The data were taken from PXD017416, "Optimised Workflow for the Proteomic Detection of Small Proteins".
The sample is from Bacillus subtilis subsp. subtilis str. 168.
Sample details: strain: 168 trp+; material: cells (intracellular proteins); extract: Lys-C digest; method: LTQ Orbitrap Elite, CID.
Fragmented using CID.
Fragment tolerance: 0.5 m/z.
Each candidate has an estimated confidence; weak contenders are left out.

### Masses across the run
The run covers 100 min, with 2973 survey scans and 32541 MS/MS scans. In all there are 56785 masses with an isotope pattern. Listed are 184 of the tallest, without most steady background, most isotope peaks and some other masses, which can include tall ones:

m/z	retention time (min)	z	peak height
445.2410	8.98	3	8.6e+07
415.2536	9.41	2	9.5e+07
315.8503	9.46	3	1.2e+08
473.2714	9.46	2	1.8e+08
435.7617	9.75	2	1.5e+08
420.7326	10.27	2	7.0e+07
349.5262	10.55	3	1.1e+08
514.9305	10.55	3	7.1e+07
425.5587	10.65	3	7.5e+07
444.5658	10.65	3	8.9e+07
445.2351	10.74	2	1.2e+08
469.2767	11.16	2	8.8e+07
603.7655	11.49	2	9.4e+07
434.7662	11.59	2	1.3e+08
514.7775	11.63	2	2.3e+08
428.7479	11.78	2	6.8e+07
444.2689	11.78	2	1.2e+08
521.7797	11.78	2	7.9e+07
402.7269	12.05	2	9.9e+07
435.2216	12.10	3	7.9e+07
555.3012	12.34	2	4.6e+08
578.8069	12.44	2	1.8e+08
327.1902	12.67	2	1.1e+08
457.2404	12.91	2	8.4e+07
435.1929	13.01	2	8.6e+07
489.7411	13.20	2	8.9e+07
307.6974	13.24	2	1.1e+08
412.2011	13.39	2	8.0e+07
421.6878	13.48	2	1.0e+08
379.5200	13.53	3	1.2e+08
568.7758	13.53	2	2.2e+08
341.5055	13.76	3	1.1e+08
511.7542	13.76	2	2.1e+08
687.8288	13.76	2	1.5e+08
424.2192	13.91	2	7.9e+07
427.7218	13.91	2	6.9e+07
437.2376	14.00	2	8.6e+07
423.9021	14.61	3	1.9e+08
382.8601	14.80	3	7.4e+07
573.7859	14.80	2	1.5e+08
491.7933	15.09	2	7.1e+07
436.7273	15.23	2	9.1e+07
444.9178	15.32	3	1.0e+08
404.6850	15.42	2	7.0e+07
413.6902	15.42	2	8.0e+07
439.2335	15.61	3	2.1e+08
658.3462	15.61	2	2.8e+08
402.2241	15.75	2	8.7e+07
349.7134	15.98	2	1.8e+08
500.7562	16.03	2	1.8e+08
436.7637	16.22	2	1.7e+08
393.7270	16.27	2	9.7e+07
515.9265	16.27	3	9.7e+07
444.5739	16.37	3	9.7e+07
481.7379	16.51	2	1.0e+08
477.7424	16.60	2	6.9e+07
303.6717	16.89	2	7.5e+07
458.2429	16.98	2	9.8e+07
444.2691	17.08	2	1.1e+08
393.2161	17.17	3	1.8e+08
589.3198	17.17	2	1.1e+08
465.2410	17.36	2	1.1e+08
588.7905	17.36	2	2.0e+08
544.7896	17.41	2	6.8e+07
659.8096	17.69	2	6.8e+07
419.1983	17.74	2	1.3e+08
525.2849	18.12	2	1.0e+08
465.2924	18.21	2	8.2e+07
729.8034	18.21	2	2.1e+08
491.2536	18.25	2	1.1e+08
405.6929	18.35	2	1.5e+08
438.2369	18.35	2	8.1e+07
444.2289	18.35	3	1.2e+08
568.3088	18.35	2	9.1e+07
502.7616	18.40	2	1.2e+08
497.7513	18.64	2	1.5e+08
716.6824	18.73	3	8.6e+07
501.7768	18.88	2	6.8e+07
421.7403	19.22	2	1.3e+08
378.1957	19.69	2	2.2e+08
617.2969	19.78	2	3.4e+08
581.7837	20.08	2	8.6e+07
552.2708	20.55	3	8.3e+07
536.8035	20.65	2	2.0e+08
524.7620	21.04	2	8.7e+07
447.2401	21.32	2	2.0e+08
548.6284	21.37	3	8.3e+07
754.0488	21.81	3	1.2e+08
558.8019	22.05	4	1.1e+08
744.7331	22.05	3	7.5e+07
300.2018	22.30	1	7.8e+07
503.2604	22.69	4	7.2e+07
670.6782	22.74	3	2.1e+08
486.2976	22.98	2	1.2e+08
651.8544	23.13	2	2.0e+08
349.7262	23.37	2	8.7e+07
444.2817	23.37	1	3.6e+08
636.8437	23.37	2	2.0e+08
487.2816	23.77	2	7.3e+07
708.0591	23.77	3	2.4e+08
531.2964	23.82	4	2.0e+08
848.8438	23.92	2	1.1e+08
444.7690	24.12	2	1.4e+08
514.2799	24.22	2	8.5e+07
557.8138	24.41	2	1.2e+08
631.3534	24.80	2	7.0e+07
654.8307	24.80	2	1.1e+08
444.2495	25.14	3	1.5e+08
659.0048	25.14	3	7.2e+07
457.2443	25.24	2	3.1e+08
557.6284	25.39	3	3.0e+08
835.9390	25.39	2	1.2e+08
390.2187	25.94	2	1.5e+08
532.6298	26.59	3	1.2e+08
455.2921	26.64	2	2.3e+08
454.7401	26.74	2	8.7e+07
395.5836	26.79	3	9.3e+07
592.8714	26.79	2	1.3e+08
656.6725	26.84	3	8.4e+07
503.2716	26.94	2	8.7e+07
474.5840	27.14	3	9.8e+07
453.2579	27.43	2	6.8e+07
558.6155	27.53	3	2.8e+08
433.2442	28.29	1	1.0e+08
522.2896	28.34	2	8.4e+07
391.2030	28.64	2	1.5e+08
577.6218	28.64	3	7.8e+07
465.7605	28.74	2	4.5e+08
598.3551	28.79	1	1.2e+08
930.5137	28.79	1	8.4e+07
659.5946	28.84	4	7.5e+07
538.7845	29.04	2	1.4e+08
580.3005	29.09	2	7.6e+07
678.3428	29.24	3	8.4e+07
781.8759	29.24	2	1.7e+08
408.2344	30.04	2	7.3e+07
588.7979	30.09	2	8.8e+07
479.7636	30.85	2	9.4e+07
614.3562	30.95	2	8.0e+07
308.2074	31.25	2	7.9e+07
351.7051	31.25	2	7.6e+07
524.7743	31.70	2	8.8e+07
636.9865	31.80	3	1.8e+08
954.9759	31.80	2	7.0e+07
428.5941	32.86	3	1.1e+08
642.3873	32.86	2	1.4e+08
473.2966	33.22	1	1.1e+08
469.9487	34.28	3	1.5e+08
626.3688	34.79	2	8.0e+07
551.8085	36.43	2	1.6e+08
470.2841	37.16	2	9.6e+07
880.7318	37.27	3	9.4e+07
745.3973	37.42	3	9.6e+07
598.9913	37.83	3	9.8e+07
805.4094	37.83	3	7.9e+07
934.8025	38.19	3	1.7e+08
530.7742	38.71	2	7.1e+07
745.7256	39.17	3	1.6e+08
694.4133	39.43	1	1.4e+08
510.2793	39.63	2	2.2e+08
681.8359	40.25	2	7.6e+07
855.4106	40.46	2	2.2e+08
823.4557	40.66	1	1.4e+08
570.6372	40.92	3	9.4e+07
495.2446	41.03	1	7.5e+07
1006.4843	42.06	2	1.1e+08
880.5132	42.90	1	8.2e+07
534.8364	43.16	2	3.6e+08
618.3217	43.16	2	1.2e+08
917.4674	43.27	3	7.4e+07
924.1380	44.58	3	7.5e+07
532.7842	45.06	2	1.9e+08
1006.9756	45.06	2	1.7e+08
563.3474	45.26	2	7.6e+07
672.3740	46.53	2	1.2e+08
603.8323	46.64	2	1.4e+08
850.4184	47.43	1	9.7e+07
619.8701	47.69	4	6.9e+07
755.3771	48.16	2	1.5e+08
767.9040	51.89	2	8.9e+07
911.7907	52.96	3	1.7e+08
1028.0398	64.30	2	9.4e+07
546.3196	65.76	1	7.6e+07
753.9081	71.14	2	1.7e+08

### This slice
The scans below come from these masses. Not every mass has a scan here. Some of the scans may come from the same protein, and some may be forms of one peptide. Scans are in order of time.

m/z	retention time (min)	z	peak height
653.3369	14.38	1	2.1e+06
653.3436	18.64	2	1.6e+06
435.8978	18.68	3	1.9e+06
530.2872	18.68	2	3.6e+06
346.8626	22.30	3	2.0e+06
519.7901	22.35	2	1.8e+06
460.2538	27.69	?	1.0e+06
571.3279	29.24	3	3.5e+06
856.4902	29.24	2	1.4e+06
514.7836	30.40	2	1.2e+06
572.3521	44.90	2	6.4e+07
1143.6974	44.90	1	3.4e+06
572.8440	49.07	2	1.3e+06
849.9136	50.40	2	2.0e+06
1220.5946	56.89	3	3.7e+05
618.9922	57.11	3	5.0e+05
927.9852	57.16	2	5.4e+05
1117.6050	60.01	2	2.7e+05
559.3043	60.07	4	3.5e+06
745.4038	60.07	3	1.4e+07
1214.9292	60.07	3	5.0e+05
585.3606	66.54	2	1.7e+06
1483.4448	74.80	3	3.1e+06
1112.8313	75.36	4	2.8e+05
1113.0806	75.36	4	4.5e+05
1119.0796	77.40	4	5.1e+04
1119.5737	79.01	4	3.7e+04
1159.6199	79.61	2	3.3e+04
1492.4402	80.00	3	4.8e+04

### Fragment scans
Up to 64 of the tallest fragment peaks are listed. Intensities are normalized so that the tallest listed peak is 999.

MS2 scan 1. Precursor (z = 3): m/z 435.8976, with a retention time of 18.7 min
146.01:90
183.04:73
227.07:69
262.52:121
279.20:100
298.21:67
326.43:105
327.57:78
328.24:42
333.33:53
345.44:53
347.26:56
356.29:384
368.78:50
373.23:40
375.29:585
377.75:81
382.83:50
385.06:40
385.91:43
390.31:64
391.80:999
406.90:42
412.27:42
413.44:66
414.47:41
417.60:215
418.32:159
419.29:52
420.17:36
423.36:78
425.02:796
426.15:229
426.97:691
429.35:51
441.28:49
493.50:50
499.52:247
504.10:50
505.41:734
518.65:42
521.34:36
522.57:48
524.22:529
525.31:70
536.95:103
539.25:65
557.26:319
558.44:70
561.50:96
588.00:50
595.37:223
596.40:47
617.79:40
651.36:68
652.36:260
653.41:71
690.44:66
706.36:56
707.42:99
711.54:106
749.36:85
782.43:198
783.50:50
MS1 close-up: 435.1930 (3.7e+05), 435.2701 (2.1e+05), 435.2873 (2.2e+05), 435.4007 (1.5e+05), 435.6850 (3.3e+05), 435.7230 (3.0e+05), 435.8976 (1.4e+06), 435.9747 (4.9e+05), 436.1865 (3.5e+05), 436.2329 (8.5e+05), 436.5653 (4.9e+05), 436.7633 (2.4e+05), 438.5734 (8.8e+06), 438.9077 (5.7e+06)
Best hit: ALRTDPGAVYDK 99%
Source protein: 3-isopropylmalate dehydratase large subunit (leuC, P80858)
Annotated peaks:
391.80 → b8^2+
425.02 → y3
375.29 → y7^2+
524.22 → y4
356.29 → b7^2+
557.26 → b5
652.36 → y6
426.15 → y3 13C
595.37 → y5
782.43 → b8
711.54 → b7
279.20 → b5^2+
561.50 → y10^2+
749.36 → y7
653.41 → y6 13C
525.31 → y4 13C
558.44 → b5 13C
783.50 → b8 13C
441.28 → b9^2+
596.40 → y5 13C

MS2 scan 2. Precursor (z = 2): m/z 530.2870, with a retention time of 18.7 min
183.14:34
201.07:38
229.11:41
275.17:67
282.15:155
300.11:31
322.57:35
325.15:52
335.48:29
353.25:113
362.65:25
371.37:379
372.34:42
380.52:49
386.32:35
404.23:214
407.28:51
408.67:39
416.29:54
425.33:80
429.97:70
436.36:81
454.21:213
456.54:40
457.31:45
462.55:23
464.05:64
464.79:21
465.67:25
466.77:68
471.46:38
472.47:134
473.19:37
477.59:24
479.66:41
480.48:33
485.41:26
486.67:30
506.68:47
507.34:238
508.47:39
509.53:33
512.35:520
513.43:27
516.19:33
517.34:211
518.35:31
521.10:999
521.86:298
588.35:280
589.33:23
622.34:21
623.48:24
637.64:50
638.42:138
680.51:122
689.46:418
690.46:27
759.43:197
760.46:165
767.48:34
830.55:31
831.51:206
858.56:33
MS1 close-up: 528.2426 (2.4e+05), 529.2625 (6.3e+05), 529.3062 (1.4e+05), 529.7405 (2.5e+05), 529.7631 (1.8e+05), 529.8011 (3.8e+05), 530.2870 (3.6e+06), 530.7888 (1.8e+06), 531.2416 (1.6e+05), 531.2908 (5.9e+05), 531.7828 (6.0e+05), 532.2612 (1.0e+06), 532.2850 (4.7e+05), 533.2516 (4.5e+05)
Best hit: EVAATAIE[Carbamidomethyl]AK 40%; alternatively EVAATAIEAK[Carbamidomethyl] 10%
Source protein: Uncharacterized protein YjlC (yjlC, O34633), if the peptide is right
Annotated peaks (top candidate):
521.10 → precursor-H2O^2+
689.46 → y6
371.37 → b4
588.35 → y5
404.23 → y3
454.21 → b5-H2O
517.34 → y4
831.51 → y8
760.46 → y7
282.15 → b3-H2O
638.42 → b7-H2O
353.25 → b4-H2O
416.29 → y8^2+
372.34 → b4 13C
229.11 → b2
386.32 → y3-H2O
300.11 → b3
518.35 → y4 13C
690.46 → y6 13C
589.33 → y5 13C

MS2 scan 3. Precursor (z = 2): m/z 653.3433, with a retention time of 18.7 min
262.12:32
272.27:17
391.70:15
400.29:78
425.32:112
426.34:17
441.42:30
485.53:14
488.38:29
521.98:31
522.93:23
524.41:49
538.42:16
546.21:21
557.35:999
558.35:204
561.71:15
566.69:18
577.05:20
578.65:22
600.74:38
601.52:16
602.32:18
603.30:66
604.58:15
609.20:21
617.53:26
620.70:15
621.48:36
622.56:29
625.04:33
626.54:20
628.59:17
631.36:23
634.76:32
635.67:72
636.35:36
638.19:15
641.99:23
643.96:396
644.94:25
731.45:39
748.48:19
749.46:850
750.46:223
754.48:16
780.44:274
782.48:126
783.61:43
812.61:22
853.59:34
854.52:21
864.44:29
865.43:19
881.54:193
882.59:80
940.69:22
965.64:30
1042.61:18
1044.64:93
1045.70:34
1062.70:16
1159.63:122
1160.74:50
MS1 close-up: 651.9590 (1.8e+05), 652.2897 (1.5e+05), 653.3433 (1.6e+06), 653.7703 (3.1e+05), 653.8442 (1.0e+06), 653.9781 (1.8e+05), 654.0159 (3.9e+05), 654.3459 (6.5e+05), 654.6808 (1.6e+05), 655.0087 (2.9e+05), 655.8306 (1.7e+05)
Same neutral mass as scan 1, at another charge and at about the same time. The peaks in common include scan 1's b5, b8, y4 and y7.
Best hit: ALRTDPGAVYDK 99%
Source protein: 3-isopropylmalate dehydratase large subunit (leuC, P80858)
Annotated peaks:
557.35 → b5
749.46 → y7
643.96 → precursor-H2O^2+
750.46 → y7 13C
558.35 → b5 13C
881.54 → b9
782.48 → b8
1159.63 → b11
425.32 → b4-NH3 or y3
1044.64 → b10
882.59 → b9 13C
1160.74 → b11 13C
524.41 → y4
783.61 → b8 13C
731.45 → y7-H2O
636.35 → b6-H2O
1045.70 → b10 13C
853.59 → a9
262.12 → y2
965.64 → y9

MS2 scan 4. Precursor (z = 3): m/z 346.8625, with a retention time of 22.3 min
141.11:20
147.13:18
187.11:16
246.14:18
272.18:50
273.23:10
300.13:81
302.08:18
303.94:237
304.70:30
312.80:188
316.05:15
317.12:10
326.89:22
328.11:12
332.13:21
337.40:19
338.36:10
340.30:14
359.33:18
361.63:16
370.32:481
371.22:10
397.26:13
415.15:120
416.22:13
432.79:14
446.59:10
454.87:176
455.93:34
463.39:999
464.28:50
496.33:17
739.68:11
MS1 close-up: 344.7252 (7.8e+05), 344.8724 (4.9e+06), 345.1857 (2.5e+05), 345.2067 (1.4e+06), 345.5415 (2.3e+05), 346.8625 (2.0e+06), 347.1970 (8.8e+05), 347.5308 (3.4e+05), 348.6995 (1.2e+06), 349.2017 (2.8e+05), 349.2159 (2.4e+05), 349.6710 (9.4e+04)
Best hit: IWDQHIVK 99%
Source protein: 3-isopropylmalate dehydratase large subunit (leuC, P80858)
Annotated peaks:
463.39 → y7^2+
370.32 → y6^2+
312.80 → y5^2+
415.15 → b3
300.13 → b2
496.33 → y4
416.22 → b3 13C

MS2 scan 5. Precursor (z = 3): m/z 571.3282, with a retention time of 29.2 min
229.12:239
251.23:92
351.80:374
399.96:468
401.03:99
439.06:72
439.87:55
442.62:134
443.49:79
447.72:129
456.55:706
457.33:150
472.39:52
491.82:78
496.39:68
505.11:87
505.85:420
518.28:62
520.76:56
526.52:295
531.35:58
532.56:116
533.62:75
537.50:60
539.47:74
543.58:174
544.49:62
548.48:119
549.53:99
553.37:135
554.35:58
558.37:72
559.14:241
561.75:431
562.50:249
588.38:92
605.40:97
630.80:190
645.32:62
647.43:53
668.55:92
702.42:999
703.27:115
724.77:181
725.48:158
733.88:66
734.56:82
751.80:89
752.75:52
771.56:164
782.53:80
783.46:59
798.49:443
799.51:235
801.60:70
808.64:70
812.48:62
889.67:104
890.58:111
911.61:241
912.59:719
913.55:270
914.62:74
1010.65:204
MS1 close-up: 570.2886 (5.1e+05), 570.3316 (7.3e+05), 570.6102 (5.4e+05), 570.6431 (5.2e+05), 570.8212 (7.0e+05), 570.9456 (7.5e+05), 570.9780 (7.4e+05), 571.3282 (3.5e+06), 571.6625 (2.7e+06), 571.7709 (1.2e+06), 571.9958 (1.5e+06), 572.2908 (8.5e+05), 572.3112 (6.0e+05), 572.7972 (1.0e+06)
Best hit: VADSVRAIVVPGSQSVK 98%
Source protein: 3-isopropylmalate dehydratase large subunit (leuC, P80858)
Annotated peaks:
702.42 → y7
456.55 → b9^2+
505.85 → b10^2+
351.80 → y7^2+
911.61 → b9
229.12 → y2-NH3
1010.65 → b10
771.56 → y15^2+
548.48 → y5
703.27 → y7 13C
605.40 → y6
588.38 → y6-NH3
801.60 → y8
733.88 → b15^2+
812.48 → b8
531.35 → y5-NH3
472.39 → b5

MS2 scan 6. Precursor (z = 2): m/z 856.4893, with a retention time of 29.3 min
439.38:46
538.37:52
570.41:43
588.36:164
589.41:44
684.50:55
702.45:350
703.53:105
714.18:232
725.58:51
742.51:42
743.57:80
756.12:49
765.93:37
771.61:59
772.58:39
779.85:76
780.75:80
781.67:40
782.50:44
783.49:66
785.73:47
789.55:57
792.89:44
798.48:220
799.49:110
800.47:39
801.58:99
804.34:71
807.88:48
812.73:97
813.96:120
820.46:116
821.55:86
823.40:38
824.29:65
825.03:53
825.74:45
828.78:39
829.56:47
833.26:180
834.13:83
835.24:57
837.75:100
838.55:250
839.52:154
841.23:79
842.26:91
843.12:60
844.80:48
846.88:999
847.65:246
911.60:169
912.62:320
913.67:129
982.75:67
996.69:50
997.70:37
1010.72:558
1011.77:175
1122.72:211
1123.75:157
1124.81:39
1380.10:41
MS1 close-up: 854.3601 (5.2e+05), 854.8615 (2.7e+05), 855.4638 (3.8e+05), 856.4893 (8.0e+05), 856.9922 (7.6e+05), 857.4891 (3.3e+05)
Same neutral mass as scan 5, at another charge and at about the same time. Shared peaks include that scan's b9, b10, y7, y8 and y15^2+.
Best hit: VADSVRAIVVPGSQSVK 90%
Source protein: 3-isopropylmalate dehydratase large subunit (leuC, P80858)
Annotated peaks:
1010.72 → b10
702.45 → y7
714.18 → y14^2+
1011.77 → b10 13C
911.60 → b9
588.36 → y6-NH3
703.53 → y7 13C
801.58 → y8
982.75 → a10
783.49 → y8-H2O
771.61 → y15^2+
684.50 → y7-H2O
996.69 → y10-NH3
589.41 → y6-NH3 13C
997.70 → y10-NH3 13C

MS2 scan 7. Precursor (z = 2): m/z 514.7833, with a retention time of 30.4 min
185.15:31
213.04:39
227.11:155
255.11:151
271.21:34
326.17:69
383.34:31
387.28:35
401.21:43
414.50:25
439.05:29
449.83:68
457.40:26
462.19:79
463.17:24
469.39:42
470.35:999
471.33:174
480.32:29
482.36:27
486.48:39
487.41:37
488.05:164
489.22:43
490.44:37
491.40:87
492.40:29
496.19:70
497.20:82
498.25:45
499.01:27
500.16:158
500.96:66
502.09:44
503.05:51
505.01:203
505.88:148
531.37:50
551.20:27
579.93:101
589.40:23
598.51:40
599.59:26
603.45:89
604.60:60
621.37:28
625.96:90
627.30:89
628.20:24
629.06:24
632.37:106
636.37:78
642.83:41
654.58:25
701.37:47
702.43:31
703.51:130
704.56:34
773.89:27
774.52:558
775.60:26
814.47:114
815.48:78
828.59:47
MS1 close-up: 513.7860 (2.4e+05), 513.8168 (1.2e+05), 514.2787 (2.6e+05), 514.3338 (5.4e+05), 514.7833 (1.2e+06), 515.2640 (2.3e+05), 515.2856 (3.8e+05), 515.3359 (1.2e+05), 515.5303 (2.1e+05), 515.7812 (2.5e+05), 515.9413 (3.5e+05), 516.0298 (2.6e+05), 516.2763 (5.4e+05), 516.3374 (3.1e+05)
Best hit: [Delta:H(2)C(2)]-EVAATAIEAK 25%
Source protein: Uncharacterized protein YjlC (yjlC, O34633), if the peptide is right
Annotated peaks:
774.52 → y8
227.11 → a2
255.11 → b2
703.51 → y7
632.37 → y6
326.17 → b3
531.37 → y5
704.56 → y7 13C
480.32 → b5-H2O
551.20 → b6-H2O
775.60 → y8 13C

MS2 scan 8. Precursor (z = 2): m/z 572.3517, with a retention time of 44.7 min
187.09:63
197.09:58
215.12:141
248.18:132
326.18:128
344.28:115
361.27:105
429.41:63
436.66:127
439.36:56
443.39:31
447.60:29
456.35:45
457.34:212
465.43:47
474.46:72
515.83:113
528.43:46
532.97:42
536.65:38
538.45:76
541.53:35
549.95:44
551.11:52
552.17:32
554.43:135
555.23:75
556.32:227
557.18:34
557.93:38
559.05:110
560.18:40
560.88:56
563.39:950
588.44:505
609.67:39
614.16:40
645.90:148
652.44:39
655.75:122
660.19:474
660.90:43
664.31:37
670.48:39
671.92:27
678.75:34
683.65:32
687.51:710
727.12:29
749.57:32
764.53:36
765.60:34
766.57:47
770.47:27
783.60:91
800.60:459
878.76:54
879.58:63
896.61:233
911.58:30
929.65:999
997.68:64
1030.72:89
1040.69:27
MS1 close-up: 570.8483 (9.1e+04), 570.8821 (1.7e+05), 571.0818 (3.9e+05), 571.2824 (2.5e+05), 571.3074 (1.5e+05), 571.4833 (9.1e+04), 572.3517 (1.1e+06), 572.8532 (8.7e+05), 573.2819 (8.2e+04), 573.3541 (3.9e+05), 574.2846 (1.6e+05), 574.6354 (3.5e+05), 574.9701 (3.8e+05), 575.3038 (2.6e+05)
Best hit: LTELVNILTK 99%
Source protein: Uncharacterized protein YjlC (yjlC, O34633)
Annotated peaks:
929.65 → y8
563.39 → precursor-H2O^2+
687.51 → y6
588.44 → y5
800.60 → y7
896.61 → b8
556.32 → b5
457.34 → b4
215.12 → b2
248.18 → y2
326.18 → b3-H2O
344.28 → b3
515.83 → y9^2+
361.27 → y3
783.60 → b7 or y7-NH3
1030.72 → y9
538.45 → b5-H2O
474.46 → y4
997.68 → b9
879.58 → b8-NH3
429.41 → a4
439.36 → b4-H2O
465.43 → y8^2+
766.57 → b7-NH3
528.43 → a5
652.44 → b6-H2O
557.18 → b5 13C
911.58 → y8-H2O

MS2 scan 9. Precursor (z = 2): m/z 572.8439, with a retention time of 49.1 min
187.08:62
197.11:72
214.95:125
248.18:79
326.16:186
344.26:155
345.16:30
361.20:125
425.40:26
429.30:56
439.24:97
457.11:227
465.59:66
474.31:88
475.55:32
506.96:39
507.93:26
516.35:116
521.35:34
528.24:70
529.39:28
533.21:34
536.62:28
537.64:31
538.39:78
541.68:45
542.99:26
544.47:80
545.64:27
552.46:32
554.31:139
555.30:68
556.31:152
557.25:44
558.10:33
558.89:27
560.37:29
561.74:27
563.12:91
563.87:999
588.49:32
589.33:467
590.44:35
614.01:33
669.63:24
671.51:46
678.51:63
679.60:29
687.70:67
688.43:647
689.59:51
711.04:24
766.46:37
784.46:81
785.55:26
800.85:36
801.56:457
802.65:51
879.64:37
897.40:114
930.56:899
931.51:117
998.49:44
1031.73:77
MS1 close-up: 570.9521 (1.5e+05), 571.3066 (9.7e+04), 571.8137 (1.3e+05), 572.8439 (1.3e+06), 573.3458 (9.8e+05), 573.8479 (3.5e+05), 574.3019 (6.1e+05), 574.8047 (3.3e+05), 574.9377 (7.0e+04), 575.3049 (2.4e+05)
Compared with scan 8, the neutral mass is about 0.98 Da heavier. Recurring here: scan 8's b2, b5, y2, y3 and y4.
Best hit: LTELVN[Deamidated]ILTK 99%
Source protein: Uncharacterized protein YjlC (yjlC, O34633)
Annotated peaks:
563.87 → precursor-H2O^2+
930.56 → y8
688.43 → y6
589.33 → y5
801.56 → y7
326.16 → b3-H2O
344.26 → b3 or y3-NH3
556.31 → b5
214.95 → b2
361.20 → y3
931.51 → y8 13C
516.35 → y9^2+
897.40 → b8
439.24 → b4-H2O
474.31 → y4
784.46 → b7
248.18 → y2
538.39 → b5-H2O
1031.73 → y9
197.11 → b2-H2O
187.08 → a2
429.30 → a4
802.65 → y7 13C
689.59 → y6 13C
998.49 → b9
557.25 → b5 13C
766.46 → b7-H2O
590.44 → y5 13C
785.55 → b7 13C

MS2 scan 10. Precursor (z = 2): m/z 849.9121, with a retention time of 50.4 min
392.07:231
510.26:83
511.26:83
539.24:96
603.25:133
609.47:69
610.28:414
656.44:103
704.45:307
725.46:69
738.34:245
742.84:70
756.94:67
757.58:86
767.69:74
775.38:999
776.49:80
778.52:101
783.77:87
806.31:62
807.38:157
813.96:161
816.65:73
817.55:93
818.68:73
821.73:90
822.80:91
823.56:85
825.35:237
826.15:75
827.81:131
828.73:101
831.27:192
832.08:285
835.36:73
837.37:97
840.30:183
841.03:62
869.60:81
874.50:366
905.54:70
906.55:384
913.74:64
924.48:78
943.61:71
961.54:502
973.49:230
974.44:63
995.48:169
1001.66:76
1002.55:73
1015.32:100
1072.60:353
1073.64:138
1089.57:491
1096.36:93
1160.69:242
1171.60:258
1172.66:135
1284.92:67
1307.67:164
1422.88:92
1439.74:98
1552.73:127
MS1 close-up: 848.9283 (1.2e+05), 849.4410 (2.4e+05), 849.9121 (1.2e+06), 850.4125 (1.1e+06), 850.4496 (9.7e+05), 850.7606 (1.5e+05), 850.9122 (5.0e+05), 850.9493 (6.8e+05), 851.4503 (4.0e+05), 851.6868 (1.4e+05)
Best hit: [Delta:H(2)C(2)]-SYDFAQSVATDEVLK 80%
Source protein: Uncharacterized protein YjlC (yjlC, O34633), if the peptide is right
Annotated peaks:
775.38 → y7
961.54 → y9
1089.57 → y10
610.28 → b5
874.50 → y8
1072.60 → y10-NH3
704.45 → y6
738.34 → b6
1160.69 → y11
825.35 → b7
392.07 → b3
995.48 → b9
1307.67 → y12
807.38 → b7-H2O
1073.64 → y10-NH3 13C
603.25 → y5
1552.73 → b14
1439.74 → b13
539.24 → b4
1096.36 → b10
511.26 → a4
776.49 → y7 13C
924.48 → b8
826.15 → b7 13C
943.61 → y9-H2O
841.03 → precursor-H2O^2+

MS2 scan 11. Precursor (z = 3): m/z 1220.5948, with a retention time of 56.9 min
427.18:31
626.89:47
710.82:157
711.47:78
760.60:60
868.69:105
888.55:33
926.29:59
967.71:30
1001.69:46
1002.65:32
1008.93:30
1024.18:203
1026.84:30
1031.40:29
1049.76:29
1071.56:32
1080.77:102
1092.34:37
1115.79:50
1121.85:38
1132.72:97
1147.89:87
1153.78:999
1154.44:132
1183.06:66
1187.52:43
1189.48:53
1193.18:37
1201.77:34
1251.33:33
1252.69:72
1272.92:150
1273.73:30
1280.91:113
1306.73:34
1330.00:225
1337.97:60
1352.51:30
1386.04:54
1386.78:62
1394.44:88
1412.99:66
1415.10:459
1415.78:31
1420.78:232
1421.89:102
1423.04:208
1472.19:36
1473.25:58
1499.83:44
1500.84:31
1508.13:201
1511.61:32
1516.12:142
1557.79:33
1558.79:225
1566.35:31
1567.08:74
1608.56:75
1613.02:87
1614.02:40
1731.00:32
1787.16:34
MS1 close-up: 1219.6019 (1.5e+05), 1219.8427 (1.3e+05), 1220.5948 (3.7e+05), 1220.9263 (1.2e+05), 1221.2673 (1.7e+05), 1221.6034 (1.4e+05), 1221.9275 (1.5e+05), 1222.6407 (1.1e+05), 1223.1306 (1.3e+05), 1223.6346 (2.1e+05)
Best hit: ISPM[Oxidation]VTWGINPGMVLPVDSEVPAPESFSAEDDKK via the M+1 peak 85%
Source protein: 3-isopropylmalate dehydratase large subunit (leuC, P80858)
Annotated peaks:
1153.78 → y32^3+
1415.10 → y27^2+
1420.78 → y13
1330.00 → y25^2+
1024.18 → y19^2+
1508.13 → y28^2+
710.82 → y13^2+
1272.92 → y24^2+
868.69 → y16^2+
1421.89 → y13 13C
1080.77 → y20^2+
1613.02 → b15
1147.89 → y32-H2O^3+
760.60 → y14^2+
926.29 → y17^2+
1115.79 → b10
626.89 → y11^2+
1001.69 → b9
1499.83 → b14
1614.02 → b15 13C
1306.73 → y12-NH3
888.55 → b8
1002.65 → b9 13C
1500.84 → b14 13C

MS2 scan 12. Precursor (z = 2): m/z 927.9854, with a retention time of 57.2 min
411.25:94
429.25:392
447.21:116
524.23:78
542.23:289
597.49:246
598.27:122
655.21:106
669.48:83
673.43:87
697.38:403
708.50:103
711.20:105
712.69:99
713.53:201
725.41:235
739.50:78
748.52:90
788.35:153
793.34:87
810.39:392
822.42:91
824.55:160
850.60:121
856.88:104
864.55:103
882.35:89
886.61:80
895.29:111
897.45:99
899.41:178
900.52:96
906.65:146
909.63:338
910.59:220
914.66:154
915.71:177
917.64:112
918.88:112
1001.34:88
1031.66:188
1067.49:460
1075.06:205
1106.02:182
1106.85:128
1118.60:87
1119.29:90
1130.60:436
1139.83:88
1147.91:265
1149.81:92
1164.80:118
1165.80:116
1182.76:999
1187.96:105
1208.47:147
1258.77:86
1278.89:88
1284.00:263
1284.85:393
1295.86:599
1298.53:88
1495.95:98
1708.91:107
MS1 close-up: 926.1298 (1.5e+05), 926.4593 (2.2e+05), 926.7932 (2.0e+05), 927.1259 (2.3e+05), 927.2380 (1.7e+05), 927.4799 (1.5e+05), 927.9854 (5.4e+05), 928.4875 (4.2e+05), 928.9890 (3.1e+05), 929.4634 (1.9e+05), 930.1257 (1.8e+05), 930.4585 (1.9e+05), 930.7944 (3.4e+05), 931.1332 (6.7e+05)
Best hit: [Delta:H(2)C(2)]-EGFSLLDENVQSILHK 90%
Source protein: Probable nicotinate-nucleotide pyrophosphorylase [carboxylating] (nadC, P39666)
Annotated peaks:
1182.76 → y10
1295.86 → y11
1067.49 → y9
1130.60 → b10
429.25 → b4-H2O
542.23 → b5-H2O
597.49 → y5
725.41 → y6
1031.66 → b9
899.41 → b8-H2O
824.55 → y7
788.35 → b7
850.60 → y15^2+
447.21 → b4
917.64 → b8
1708.91 → b15
655.21 → b6-H2O
708.50 → y6-NH3
1495.95 → y13
900.52 → b8-H2O 13C
748.52 → y13^2+
673.43 → b6
1258.77 → b11
739.50 → y13-H2O^2+

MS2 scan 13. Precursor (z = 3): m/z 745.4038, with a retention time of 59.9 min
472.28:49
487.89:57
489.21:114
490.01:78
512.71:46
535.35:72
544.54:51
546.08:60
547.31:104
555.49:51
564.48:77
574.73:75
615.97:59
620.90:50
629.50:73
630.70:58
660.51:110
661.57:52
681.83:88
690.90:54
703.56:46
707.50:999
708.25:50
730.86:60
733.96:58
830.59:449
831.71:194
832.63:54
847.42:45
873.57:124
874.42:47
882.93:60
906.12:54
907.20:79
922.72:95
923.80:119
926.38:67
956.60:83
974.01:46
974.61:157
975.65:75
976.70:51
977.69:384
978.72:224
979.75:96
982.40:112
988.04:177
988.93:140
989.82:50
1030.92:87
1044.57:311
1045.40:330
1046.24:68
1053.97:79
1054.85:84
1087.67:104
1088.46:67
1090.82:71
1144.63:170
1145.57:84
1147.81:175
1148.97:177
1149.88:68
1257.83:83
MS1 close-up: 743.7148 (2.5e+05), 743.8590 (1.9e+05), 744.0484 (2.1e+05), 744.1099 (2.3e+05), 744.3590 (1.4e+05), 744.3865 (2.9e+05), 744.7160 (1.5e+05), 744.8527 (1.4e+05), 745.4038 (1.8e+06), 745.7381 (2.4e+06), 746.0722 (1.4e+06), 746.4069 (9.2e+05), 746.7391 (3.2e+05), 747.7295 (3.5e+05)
Best hit: DRAEASNETIGLFGLLRMLK 99%
Source protein: Uncharacterized protein YjlC (yjlC, O34633)
Annotated peaks:
707.50 → y19^3+
830.59 → y7
977.69 → y8
1044.57 → b19^2+
978.72 → y8 13C
831.71 → y7 13C
988.04 → b18^2+
1147.81 → y10
1144.63 → b11
974.61 → b9
982.40 → y18^2+
660.51 → y5
1087.67 → b10
547.31 → y4
922.72 → b17^2+
681.83 → y12^2+
1145.57 → b11 13C
1257.83 → b12
956.60 → b9-H2O
975.65 → b9 13C
629.50 → b12^2+
1090.82 → y9
546.08 → y9^2+
487.89 → b9^2+
661.57 → y5 13C
544.54 → b10^2+
472.28 → b4

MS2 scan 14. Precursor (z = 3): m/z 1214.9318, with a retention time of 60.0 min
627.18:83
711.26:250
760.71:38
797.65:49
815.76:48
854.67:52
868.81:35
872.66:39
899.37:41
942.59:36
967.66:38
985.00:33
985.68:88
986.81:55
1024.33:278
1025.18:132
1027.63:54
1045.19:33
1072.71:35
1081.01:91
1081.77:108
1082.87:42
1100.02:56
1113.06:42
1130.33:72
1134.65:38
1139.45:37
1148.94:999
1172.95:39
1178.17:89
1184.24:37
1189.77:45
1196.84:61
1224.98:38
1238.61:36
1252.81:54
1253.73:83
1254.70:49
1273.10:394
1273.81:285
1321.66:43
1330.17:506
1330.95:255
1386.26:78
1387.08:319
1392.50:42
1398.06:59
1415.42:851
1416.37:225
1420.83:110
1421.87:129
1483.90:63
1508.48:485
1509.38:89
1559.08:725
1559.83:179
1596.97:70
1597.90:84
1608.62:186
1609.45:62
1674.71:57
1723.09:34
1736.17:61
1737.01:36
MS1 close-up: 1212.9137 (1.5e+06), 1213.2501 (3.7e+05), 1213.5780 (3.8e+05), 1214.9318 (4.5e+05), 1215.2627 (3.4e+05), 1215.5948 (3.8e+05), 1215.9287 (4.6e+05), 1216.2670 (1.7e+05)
Best hit: ISPMVTWGINPGMVLPVDSEVPAPESFSAEDDKK 90%
Source protein: 3-isopropylmalate dehydratase large subunit (leuC, P80858)
Annotated peaks:
1273.10 → y24^2+
1024.33 → y19^2+
711.26 → y13^2+
1420.83 → y13
1081.77 → b10-H2O
1081.01 → y20^2+
985.68 → b9
1597.90 → b15 13C
627.18 → y11^2+
1253.73 → b12
1386.26 → y26^2+
1130.33 → y21^2+
1596.97 → b15
1483.90 → b14
1196.84 → b11
986.81 → b9 13C
1252.81 → y11
1254.70 → b12 13C
1082.87 → b10-H2O 13C
872.66 → b8
760.71 → y14^2+
967.66 → b9-H2O

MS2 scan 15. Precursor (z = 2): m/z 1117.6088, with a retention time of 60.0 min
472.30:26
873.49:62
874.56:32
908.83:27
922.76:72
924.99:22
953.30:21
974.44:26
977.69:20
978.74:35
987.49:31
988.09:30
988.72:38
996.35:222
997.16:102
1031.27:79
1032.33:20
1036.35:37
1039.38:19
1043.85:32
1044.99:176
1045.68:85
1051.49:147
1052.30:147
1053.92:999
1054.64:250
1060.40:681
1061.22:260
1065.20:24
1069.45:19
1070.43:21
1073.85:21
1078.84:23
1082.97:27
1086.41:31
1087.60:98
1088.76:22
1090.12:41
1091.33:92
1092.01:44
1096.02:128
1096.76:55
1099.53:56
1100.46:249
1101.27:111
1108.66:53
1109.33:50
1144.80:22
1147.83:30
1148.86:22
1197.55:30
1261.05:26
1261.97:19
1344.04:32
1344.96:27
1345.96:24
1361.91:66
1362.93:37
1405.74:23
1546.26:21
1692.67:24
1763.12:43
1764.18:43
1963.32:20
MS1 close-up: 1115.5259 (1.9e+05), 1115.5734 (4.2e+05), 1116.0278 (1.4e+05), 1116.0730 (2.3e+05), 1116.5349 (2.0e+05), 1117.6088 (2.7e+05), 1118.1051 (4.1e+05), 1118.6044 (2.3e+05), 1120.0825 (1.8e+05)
Same neutral mass as scan 13, in a different charge state and at about the same time. Recurring here: scan 13's b4, b9, b10, b11, b19^2+, y8 and y10.
Best hit: DRAEASNETIGLFGLLRMLK 90%
Source protein: Uncharacterized protein YjlC (yjlC, O34633)
Annotated peaks:
1060.40 → y19^2+
1044.99 → b19^2+
1051.49 → y19-H2O^2+
1087.60 → b10
1361.91 → y12
873.49 → b8
1108.66 → precursor-H2O^2+
1764.18 → y16 13C
1763.12 → y16
1362.93 → y12 13C
874.56 → b8 13C
1344.04 → y12-H2O
1147.83 → y10
472.30 → b4
1261.05 → y11
974.44 → b9
1148.86 → y10 13C
1144.80 → b11
1088.76 → b10 13C
1070.43 → b10-NH3
1073.85 → y9-NH3
1963.32 → y18
977.69 → y8
1261.97 → y11 13C
1069.45 → b10-H2O

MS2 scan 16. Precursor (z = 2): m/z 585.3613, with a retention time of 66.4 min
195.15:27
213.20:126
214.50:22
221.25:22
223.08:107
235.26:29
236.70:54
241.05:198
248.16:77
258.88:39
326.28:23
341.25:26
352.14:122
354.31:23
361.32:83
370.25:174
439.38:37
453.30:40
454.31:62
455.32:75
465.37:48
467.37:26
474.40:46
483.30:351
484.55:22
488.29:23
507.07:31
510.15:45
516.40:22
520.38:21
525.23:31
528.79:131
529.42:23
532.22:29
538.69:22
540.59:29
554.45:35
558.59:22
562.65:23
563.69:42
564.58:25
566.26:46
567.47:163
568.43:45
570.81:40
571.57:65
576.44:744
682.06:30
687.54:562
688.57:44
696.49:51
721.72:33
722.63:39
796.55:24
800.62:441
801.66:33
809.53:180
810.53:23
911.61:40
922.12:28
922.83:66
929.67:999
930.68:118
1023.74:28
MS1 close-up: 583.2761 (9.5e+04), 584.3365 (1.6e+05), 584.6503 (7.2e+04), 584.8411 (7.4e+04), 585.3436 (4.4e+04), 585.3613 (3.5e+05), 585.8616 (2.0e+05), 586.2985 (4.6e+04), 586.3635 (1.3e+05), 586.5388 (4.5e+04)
Against scan 8, the neutral mass is about 26.02 Da heavier. Recurring here: scan 8's y2, y3, y4, y6, y7 and y8. Shifted by that mass: scan 8's b2 to 241.05, b3 to 370.25, b4 to 483.30, b9 to 1023.74.
Best hit: [Delta:H(2)C(2)]-LTELVNILTK 70%
Source protein: Uncharacterized protein YjlC (yjlC, O34633), if the peptide is right
Annotated peaks:
929.67 → y8
576.44 → precursor-H2O^2+
687.54 → y6
800.62 → y7
483.30 → b4
241.05 → b2
809.53 → b7
370.25 → b3
213.20 → a2
352.14 → b3-H2O
930.68 → y8 13C
223.08 → b2-H2O
361.32 → y3
248.16 → y2
455.32 → a4
696.49 → b6
474.40 → y4
688.57 → y6 13C
911.61 → y8-H2O
554.45 → a5
801.66 → y7 13C
1023.74 → b9
810.53 → b7 13C

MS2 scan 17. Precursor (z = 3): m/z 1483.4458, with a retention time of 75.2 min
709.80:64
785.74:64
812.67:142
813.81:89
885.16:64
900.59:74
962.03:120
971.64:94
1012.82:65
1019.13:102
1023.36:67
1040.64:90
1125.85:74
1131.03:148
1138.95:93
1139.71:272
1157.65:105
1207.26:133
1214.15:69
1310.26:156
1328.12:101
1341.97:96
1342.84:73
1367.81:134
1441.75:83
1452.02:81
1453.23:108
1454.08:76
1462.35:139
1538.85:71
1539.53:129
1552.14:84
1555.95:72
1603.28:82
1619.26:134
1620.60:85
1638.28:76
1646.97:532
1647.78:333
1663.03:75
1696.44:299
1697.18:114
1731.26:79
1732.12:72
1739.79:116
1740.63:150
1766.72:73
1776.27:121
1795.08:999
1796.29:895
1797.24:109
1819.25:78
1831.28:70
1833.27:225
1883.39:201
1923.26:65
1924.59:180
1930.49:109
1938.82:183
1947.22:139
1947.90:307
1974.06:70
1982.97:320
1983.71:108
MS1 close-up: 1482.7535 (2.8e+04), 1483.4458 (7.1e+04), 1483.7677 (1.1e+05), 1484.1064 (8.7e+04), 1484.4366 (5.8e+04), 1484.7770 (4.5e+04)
Best hit: PETIDQTNASVSQSQQDLIDQ[Deamidated]LLKPEVQESLTVLVDQLPK 70%; alternatively PETIDQTNASVSQSQQDLIDQLLKPEVQ[Deamidated]ESLTVLVDQLPK 5%
Source protein: Uncharacterized protein YjlC (yjlC, O34633), if the peptide is right
Annotated peaks (top candidate):
1795.08 → y16
1646.97 → y29^2+
1982.97 → b36^2+
1696.44 → y30^2+
1139.71 → y20^2+
1883.39 → y34^2+
1310.26 → y23^2+
812.67 → y7
1947.22 → y35^2+
1619.26 → b29^2+
1207.26 → b22^2+
1539.53 → y27^2+
962.03 → y17^2+
1739.79 → y31^2+
1328.12 → b24^2+
1341.97 → y12
813.81 → y7 13C
1441.75 → b14-NH3
1603.28 → y28^2+
1819.25 → b33^2+
1342.84 → y12 13C
1923.26 → y17
1012.82 → y9

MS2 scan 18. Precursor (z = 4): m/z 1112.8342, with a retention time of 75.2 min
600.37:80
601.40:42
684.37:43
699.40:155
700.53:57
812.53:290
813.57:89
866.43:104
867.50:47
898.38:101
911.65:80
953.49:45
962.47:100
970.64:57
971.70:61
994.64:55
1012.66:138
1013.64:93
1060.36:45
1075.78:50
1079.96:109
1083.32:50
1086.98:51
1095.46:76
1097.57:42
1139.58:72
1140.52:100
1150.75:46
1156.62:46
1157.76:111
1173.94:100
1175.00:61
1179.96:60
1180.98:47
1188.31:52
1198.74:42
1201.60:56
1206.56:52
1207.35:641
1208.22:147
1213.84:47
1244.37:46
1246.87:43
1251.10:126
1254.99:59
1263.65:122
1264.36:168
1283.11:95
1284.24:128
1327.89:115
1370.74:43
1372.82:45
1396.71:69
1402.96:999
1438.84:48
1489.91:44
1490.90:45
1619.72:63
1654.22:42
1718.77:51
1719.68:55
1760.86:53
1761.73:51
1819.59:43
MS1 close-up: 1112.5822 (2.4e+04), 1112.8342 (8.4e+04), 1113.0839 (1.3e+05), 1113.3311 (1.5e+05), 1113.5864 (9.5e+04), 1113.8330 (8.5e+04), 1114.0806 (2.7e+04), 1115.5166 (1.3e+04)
Best hit: PETIDQTNASVSQSQQDLIDQLLKPEVQ[Deamidated]ESLTVLVDQLPK 35%; alternatively PETIDQTNASVSQSQQDLIDQLLKPEVQESLTVLVDQLPK via the M+1 peak 20%; alternatively PETIDQTNASVSQSQQDLIDQ[Deamidated]LLKPEVQESLTVLVDQLPK 10%
Source protein: Uncharacterized protein YjlC (yjlC, O34633), if the peptide is right
Annotated peaks (top candidate):
812.53 → y7
699.40 → y6
1012.66 → y9
898.38 → y16^2+
962.47 → y17^2+
1013.64 → y9 13C
813.57 → y7 13C
600.37 → y5
911.65 → y8
700.53 → y6 13C
994.64 → y9-H2O
1188.31 → y21-H2O^2+
1206.56 → b22^2+
1075.78 → y19^2+
1156.62 → b11
953.49 → b9-NH3
1489.91 → b27^2+
684.37 → b6
601.40 → y5 13C

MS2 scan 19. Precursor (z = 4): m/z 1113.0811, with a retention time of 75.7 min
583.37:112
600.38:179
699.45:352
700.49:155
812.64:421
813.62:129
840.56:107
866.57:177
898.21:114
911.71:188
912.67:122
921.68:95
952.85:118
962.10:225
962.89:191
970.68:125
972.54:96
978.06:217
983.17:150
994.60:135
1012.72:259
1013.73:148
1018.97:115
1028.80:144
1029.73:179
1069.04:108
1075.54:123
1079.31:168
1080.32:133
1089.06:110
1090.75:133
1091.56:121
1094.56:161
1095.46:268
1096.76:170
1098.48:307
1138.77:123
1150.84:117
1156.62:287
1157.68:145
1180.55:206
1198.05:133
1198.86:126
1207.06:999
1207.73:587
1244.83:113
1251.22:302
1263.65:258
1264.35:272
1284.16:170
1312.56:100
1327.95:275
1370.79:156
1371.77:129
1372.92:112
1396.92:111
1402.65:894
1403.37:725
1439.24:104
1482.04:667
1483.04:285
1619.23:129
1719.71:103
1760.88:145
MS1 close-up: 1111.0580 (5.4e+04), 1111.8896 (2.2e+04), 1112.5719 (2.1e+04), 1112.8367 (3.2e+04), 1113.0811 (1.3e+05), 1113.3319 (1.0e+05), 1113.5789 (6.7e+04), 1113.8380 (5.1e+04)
Best hit: PETIDQTNASVSQSQ[Deamidated]QDLIDQLLKPEVQESLTVLVDQLPK via the M+1 peak 75%
Source protein: Uncharacterized protein YjlC (yjlC, O34633), if the peptide is right
Annotated peaks:
1207.06 → b22^2+
812.64 → y7
699.45 → y6
1098.48 → y29^3+
1156.62 → b11
1327.95 → b24^2+
1012.72 → y9
1263.65 → b23^2+
962.10 → y17^2+
911.71 → y8
600.38 → y5
700.49 → y6 13C
1013.73 → y9 13C
1157.68 → b11 13C
813.62 → y7 13C
912.67 → y8 13C
1150.84 → b21^2+
898.21 → y16^2+
583.37 → y5-NH3

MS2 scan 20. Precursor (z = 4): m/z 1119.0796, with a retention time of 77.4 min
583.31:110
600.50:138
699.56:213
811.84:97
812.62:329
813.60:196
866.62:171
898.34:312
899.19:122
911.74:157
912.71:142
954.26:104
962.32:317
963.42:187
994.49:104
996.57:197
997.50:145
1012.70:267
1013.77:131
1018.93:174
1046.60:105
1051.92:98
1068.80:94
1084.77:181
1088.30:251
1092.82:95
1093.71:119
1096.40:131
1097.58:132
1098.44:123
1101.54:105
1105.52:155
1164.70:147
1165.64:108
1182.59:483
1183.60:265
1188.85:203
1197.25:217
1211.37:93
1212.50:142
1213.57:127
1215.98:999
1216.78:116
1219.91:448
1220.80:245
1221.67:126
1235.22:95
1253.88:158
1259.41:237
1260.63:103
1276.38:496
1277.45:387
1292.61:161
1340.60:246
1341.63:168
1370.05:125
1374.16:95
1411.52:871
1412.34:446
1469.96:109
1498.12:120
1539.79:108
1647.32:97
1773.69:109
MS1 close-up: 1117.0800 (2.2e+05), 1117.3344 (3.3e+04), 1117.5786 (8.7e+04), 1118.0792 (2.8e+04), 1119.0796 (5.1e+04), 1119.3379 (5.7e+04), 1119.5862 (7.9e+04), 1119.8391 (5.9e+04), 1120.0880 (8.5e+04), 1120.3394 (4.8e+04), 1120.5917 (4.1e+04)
Best hit: no peptide assigned

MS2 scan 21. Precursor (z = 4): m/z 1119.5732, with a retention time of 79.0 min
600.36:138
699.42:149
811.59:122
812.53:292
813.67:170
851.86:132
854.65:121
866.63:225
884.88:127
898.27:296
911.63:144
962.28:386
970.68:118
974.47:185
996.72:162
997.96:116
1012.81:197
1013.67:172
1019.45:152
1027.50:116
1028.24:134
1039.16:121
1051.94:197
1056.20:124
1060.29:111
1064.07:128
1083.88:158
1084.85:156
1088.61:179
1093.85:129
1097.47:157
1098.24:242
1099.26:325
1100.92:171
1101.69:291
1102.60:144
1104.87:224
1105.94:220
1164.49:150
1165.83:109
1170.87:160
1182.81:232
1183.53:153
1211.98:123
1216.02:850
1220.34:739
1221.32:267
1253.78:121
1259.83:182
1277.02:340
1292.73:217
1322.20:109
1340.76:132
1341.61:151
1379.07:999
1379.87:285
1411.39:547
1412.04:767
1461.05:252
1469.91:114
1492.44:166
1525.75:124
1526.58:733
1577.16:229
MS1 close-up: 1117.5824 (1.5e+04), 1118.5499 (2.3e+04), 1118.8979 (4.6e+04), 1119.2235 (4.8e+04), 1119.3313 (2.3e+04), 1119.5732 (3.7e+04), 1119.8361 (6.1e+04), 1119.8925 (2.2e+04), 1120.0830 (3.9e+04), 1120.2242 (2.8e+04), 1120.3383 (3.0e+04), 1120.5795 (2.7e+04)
Best hit: no reliable match

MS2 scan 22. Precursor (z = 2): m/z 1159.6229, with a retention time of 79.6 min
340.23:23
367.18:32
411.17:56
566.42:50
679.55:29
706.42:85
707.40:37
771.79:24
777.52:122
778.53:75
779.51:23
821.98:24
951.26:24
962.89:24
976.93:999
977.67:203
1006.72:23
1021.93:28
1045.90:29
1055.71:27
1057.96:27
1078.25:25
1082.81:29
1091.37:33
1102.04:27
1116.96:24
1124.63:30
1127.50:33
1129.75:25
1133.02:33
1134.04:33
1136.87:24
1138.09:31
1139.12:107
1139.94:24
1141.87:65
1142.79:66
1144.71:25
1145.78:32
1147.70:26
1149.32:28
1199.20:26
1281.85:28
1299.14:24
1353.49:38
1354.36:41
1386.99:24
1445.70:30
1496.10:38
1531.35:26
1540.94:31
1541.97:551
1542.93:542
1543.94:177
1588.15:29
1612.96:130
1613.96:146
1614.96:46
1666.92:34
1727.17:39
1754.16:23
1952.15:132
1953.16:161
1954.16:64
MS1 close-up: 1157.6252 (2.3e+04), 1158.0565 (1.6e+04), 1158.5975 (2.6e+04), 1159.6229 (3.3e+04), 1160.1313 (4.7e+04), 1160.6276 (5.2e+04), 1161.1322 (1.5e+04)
Best hit: [Delta:H(2)C(2)]-LAGVPELAPYFNEIVISGAFGK 40%
Source protein: Phosphoserine phosphatase (serB, P94512), if the peptide is right
Annotated peaks:
976.93 → y18^2+
1541.97 → y14
1542.93 → y14 13C
1953.16 → y18 13C
1613.96 → y15 13C
1952.15 → y18
1612.96 → y15
777.52 → b8
706.42 → b7
778.53 → y8
566.42 → y6
707.40 → b7 13C
1540.94 → b14
679.55 → y7
779.51 → y8 13C

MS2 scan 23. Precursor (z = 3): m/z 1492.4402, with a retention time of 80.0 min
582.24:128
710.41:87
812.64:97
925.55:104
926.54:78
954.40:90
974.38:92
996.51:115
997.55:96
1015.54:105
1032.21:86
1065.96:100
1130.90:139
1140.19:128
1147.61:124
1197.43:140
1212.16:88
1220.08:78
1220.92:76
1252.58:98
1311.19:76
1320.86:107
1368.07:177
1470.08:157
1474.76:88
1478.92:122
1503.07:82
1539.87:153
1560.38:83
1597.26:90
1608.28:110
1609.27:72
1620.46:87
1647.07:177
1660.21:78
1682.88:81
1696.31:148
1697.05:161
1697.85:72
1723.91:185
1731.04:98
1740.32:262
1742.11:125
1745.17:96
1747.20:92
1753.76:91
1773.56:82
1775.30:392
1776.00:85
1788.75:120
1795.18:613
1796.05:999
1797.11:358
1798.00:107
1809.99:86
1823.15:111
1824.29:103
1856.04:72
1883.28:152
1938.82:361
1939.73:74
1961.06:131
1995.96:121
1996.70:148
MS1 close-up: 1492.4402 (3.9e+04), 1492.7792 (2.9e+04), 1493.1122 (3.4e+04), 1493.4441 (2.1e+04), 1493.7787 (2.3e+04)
Best hit: no peptide assigned

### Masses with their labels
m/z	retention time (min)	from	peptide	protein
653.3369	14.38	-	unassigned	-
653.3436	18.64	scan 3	ALRTDPGAVYDK	leuC
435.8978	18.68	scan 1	ALRTDPGAVYDK	leuC
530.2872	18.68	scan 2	EVAATAIE[Carbamidomethyl]AK (only a guess)	yjlC, if the peptide is right
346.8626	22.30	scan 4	IWDQHIVK	leuC
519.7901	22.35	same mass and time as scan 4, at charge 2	IWDQHIVK	leuC
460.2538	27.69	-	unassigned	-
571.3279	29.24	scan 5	VADSVRAIVVPGSQSVK	leuC
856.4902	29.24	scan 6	VADSVRAIVVPGSQSVK	leuC
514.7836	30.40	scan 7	[Delta:H(2)C(2)]-EVAATAIEAK (only a guess)	yjlC, if the peptide is right
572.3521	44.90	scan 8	LTELVNILTK	yjlC
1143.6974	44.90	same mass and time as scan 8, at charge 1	LTELVNILTK	yjlC
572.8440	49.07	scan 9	LTELVN[Deamidated]ILTK	yjlC
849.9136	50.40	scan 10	[Delta:H(2)C(2)]-SYDFAQSVATDEVLK (uncertain)	yjlC, if the peptide is right
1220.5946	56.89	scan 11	ISPM[Oxidation]VTWGINPGMVLPVDSEVPAPESFSAEDDKK via the M+1 peak	leuC
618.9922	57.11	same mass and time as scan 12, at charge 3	[Delta:H(2)C(2)]-EGFSLLDENVQSILHK	nadC
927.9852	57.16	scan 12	[Delta:H(2)C(2)]-EGFSLLDENVQSILHK	nadC
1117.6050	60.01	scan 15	DRAEASNETIGLFGLLRMLK	yjlC
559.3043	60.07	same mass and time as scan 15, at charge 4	DRAEASNETIGLFGLLRMLK	yjlC
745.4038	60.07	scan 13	DRAEASNETIGLFGLLRMLK	yjlC
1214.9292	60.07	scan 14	ISPMVTWGINPGMVLPVDSEVPAPESFSAEDDKK	leuC
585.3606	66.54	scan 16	[Delta:H(2)C(2)]-LTELVNILTK (uncertain)	yjlC, if the peptide is right
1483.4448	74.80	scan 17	PETIDQTNASVSQSQQDLIDQ[Deamidated]LLKPEVQESLTVLVDQLPK (uncertain)	yjlC, if the peptide is right
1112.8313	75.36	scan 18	PETIDQTNASVSQSQQDLIDQLLKPEVQ[Deamidated]ESLTVLVDQLPK (only a guess)	yjlC, if the peptide is right
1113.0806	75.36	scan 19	PETIDQTNASVSQSQ[Deamidated]QDLIDQLLKPEVQESLTVLVDQLPK via the M+1 peak (uncertain)	yjlC, if the peptide is right
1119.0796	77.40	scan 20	unassigned	-
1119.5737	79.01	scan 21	unassigned	-
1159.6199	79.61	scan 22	[Delta:H(2)C(2)]-LAGVPELAPYFNEIVISGAFGK (only a guess)	serB, if the peptide is right
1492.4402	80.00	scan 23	unassigned	-

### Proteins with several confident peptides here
- Scans 1, 3, 4, 5, 6, 11 and 14: 4 peptides of 3-isopropylmalate dehydratase large subunit (leuC, P80858). These scans cover residues 10-17, 264-275, 284-317 and 367-383 of its 472 residues.
- Scans 8, 9, 13 and 15: 2 peptides of Uncharacterized protein YjlC (yjlC, O34633). These scans cover residues 42-51 and 96-115 of its 140 residues. Scans 2, 7, 10, 16, 17, 18 and 19 may belong here too.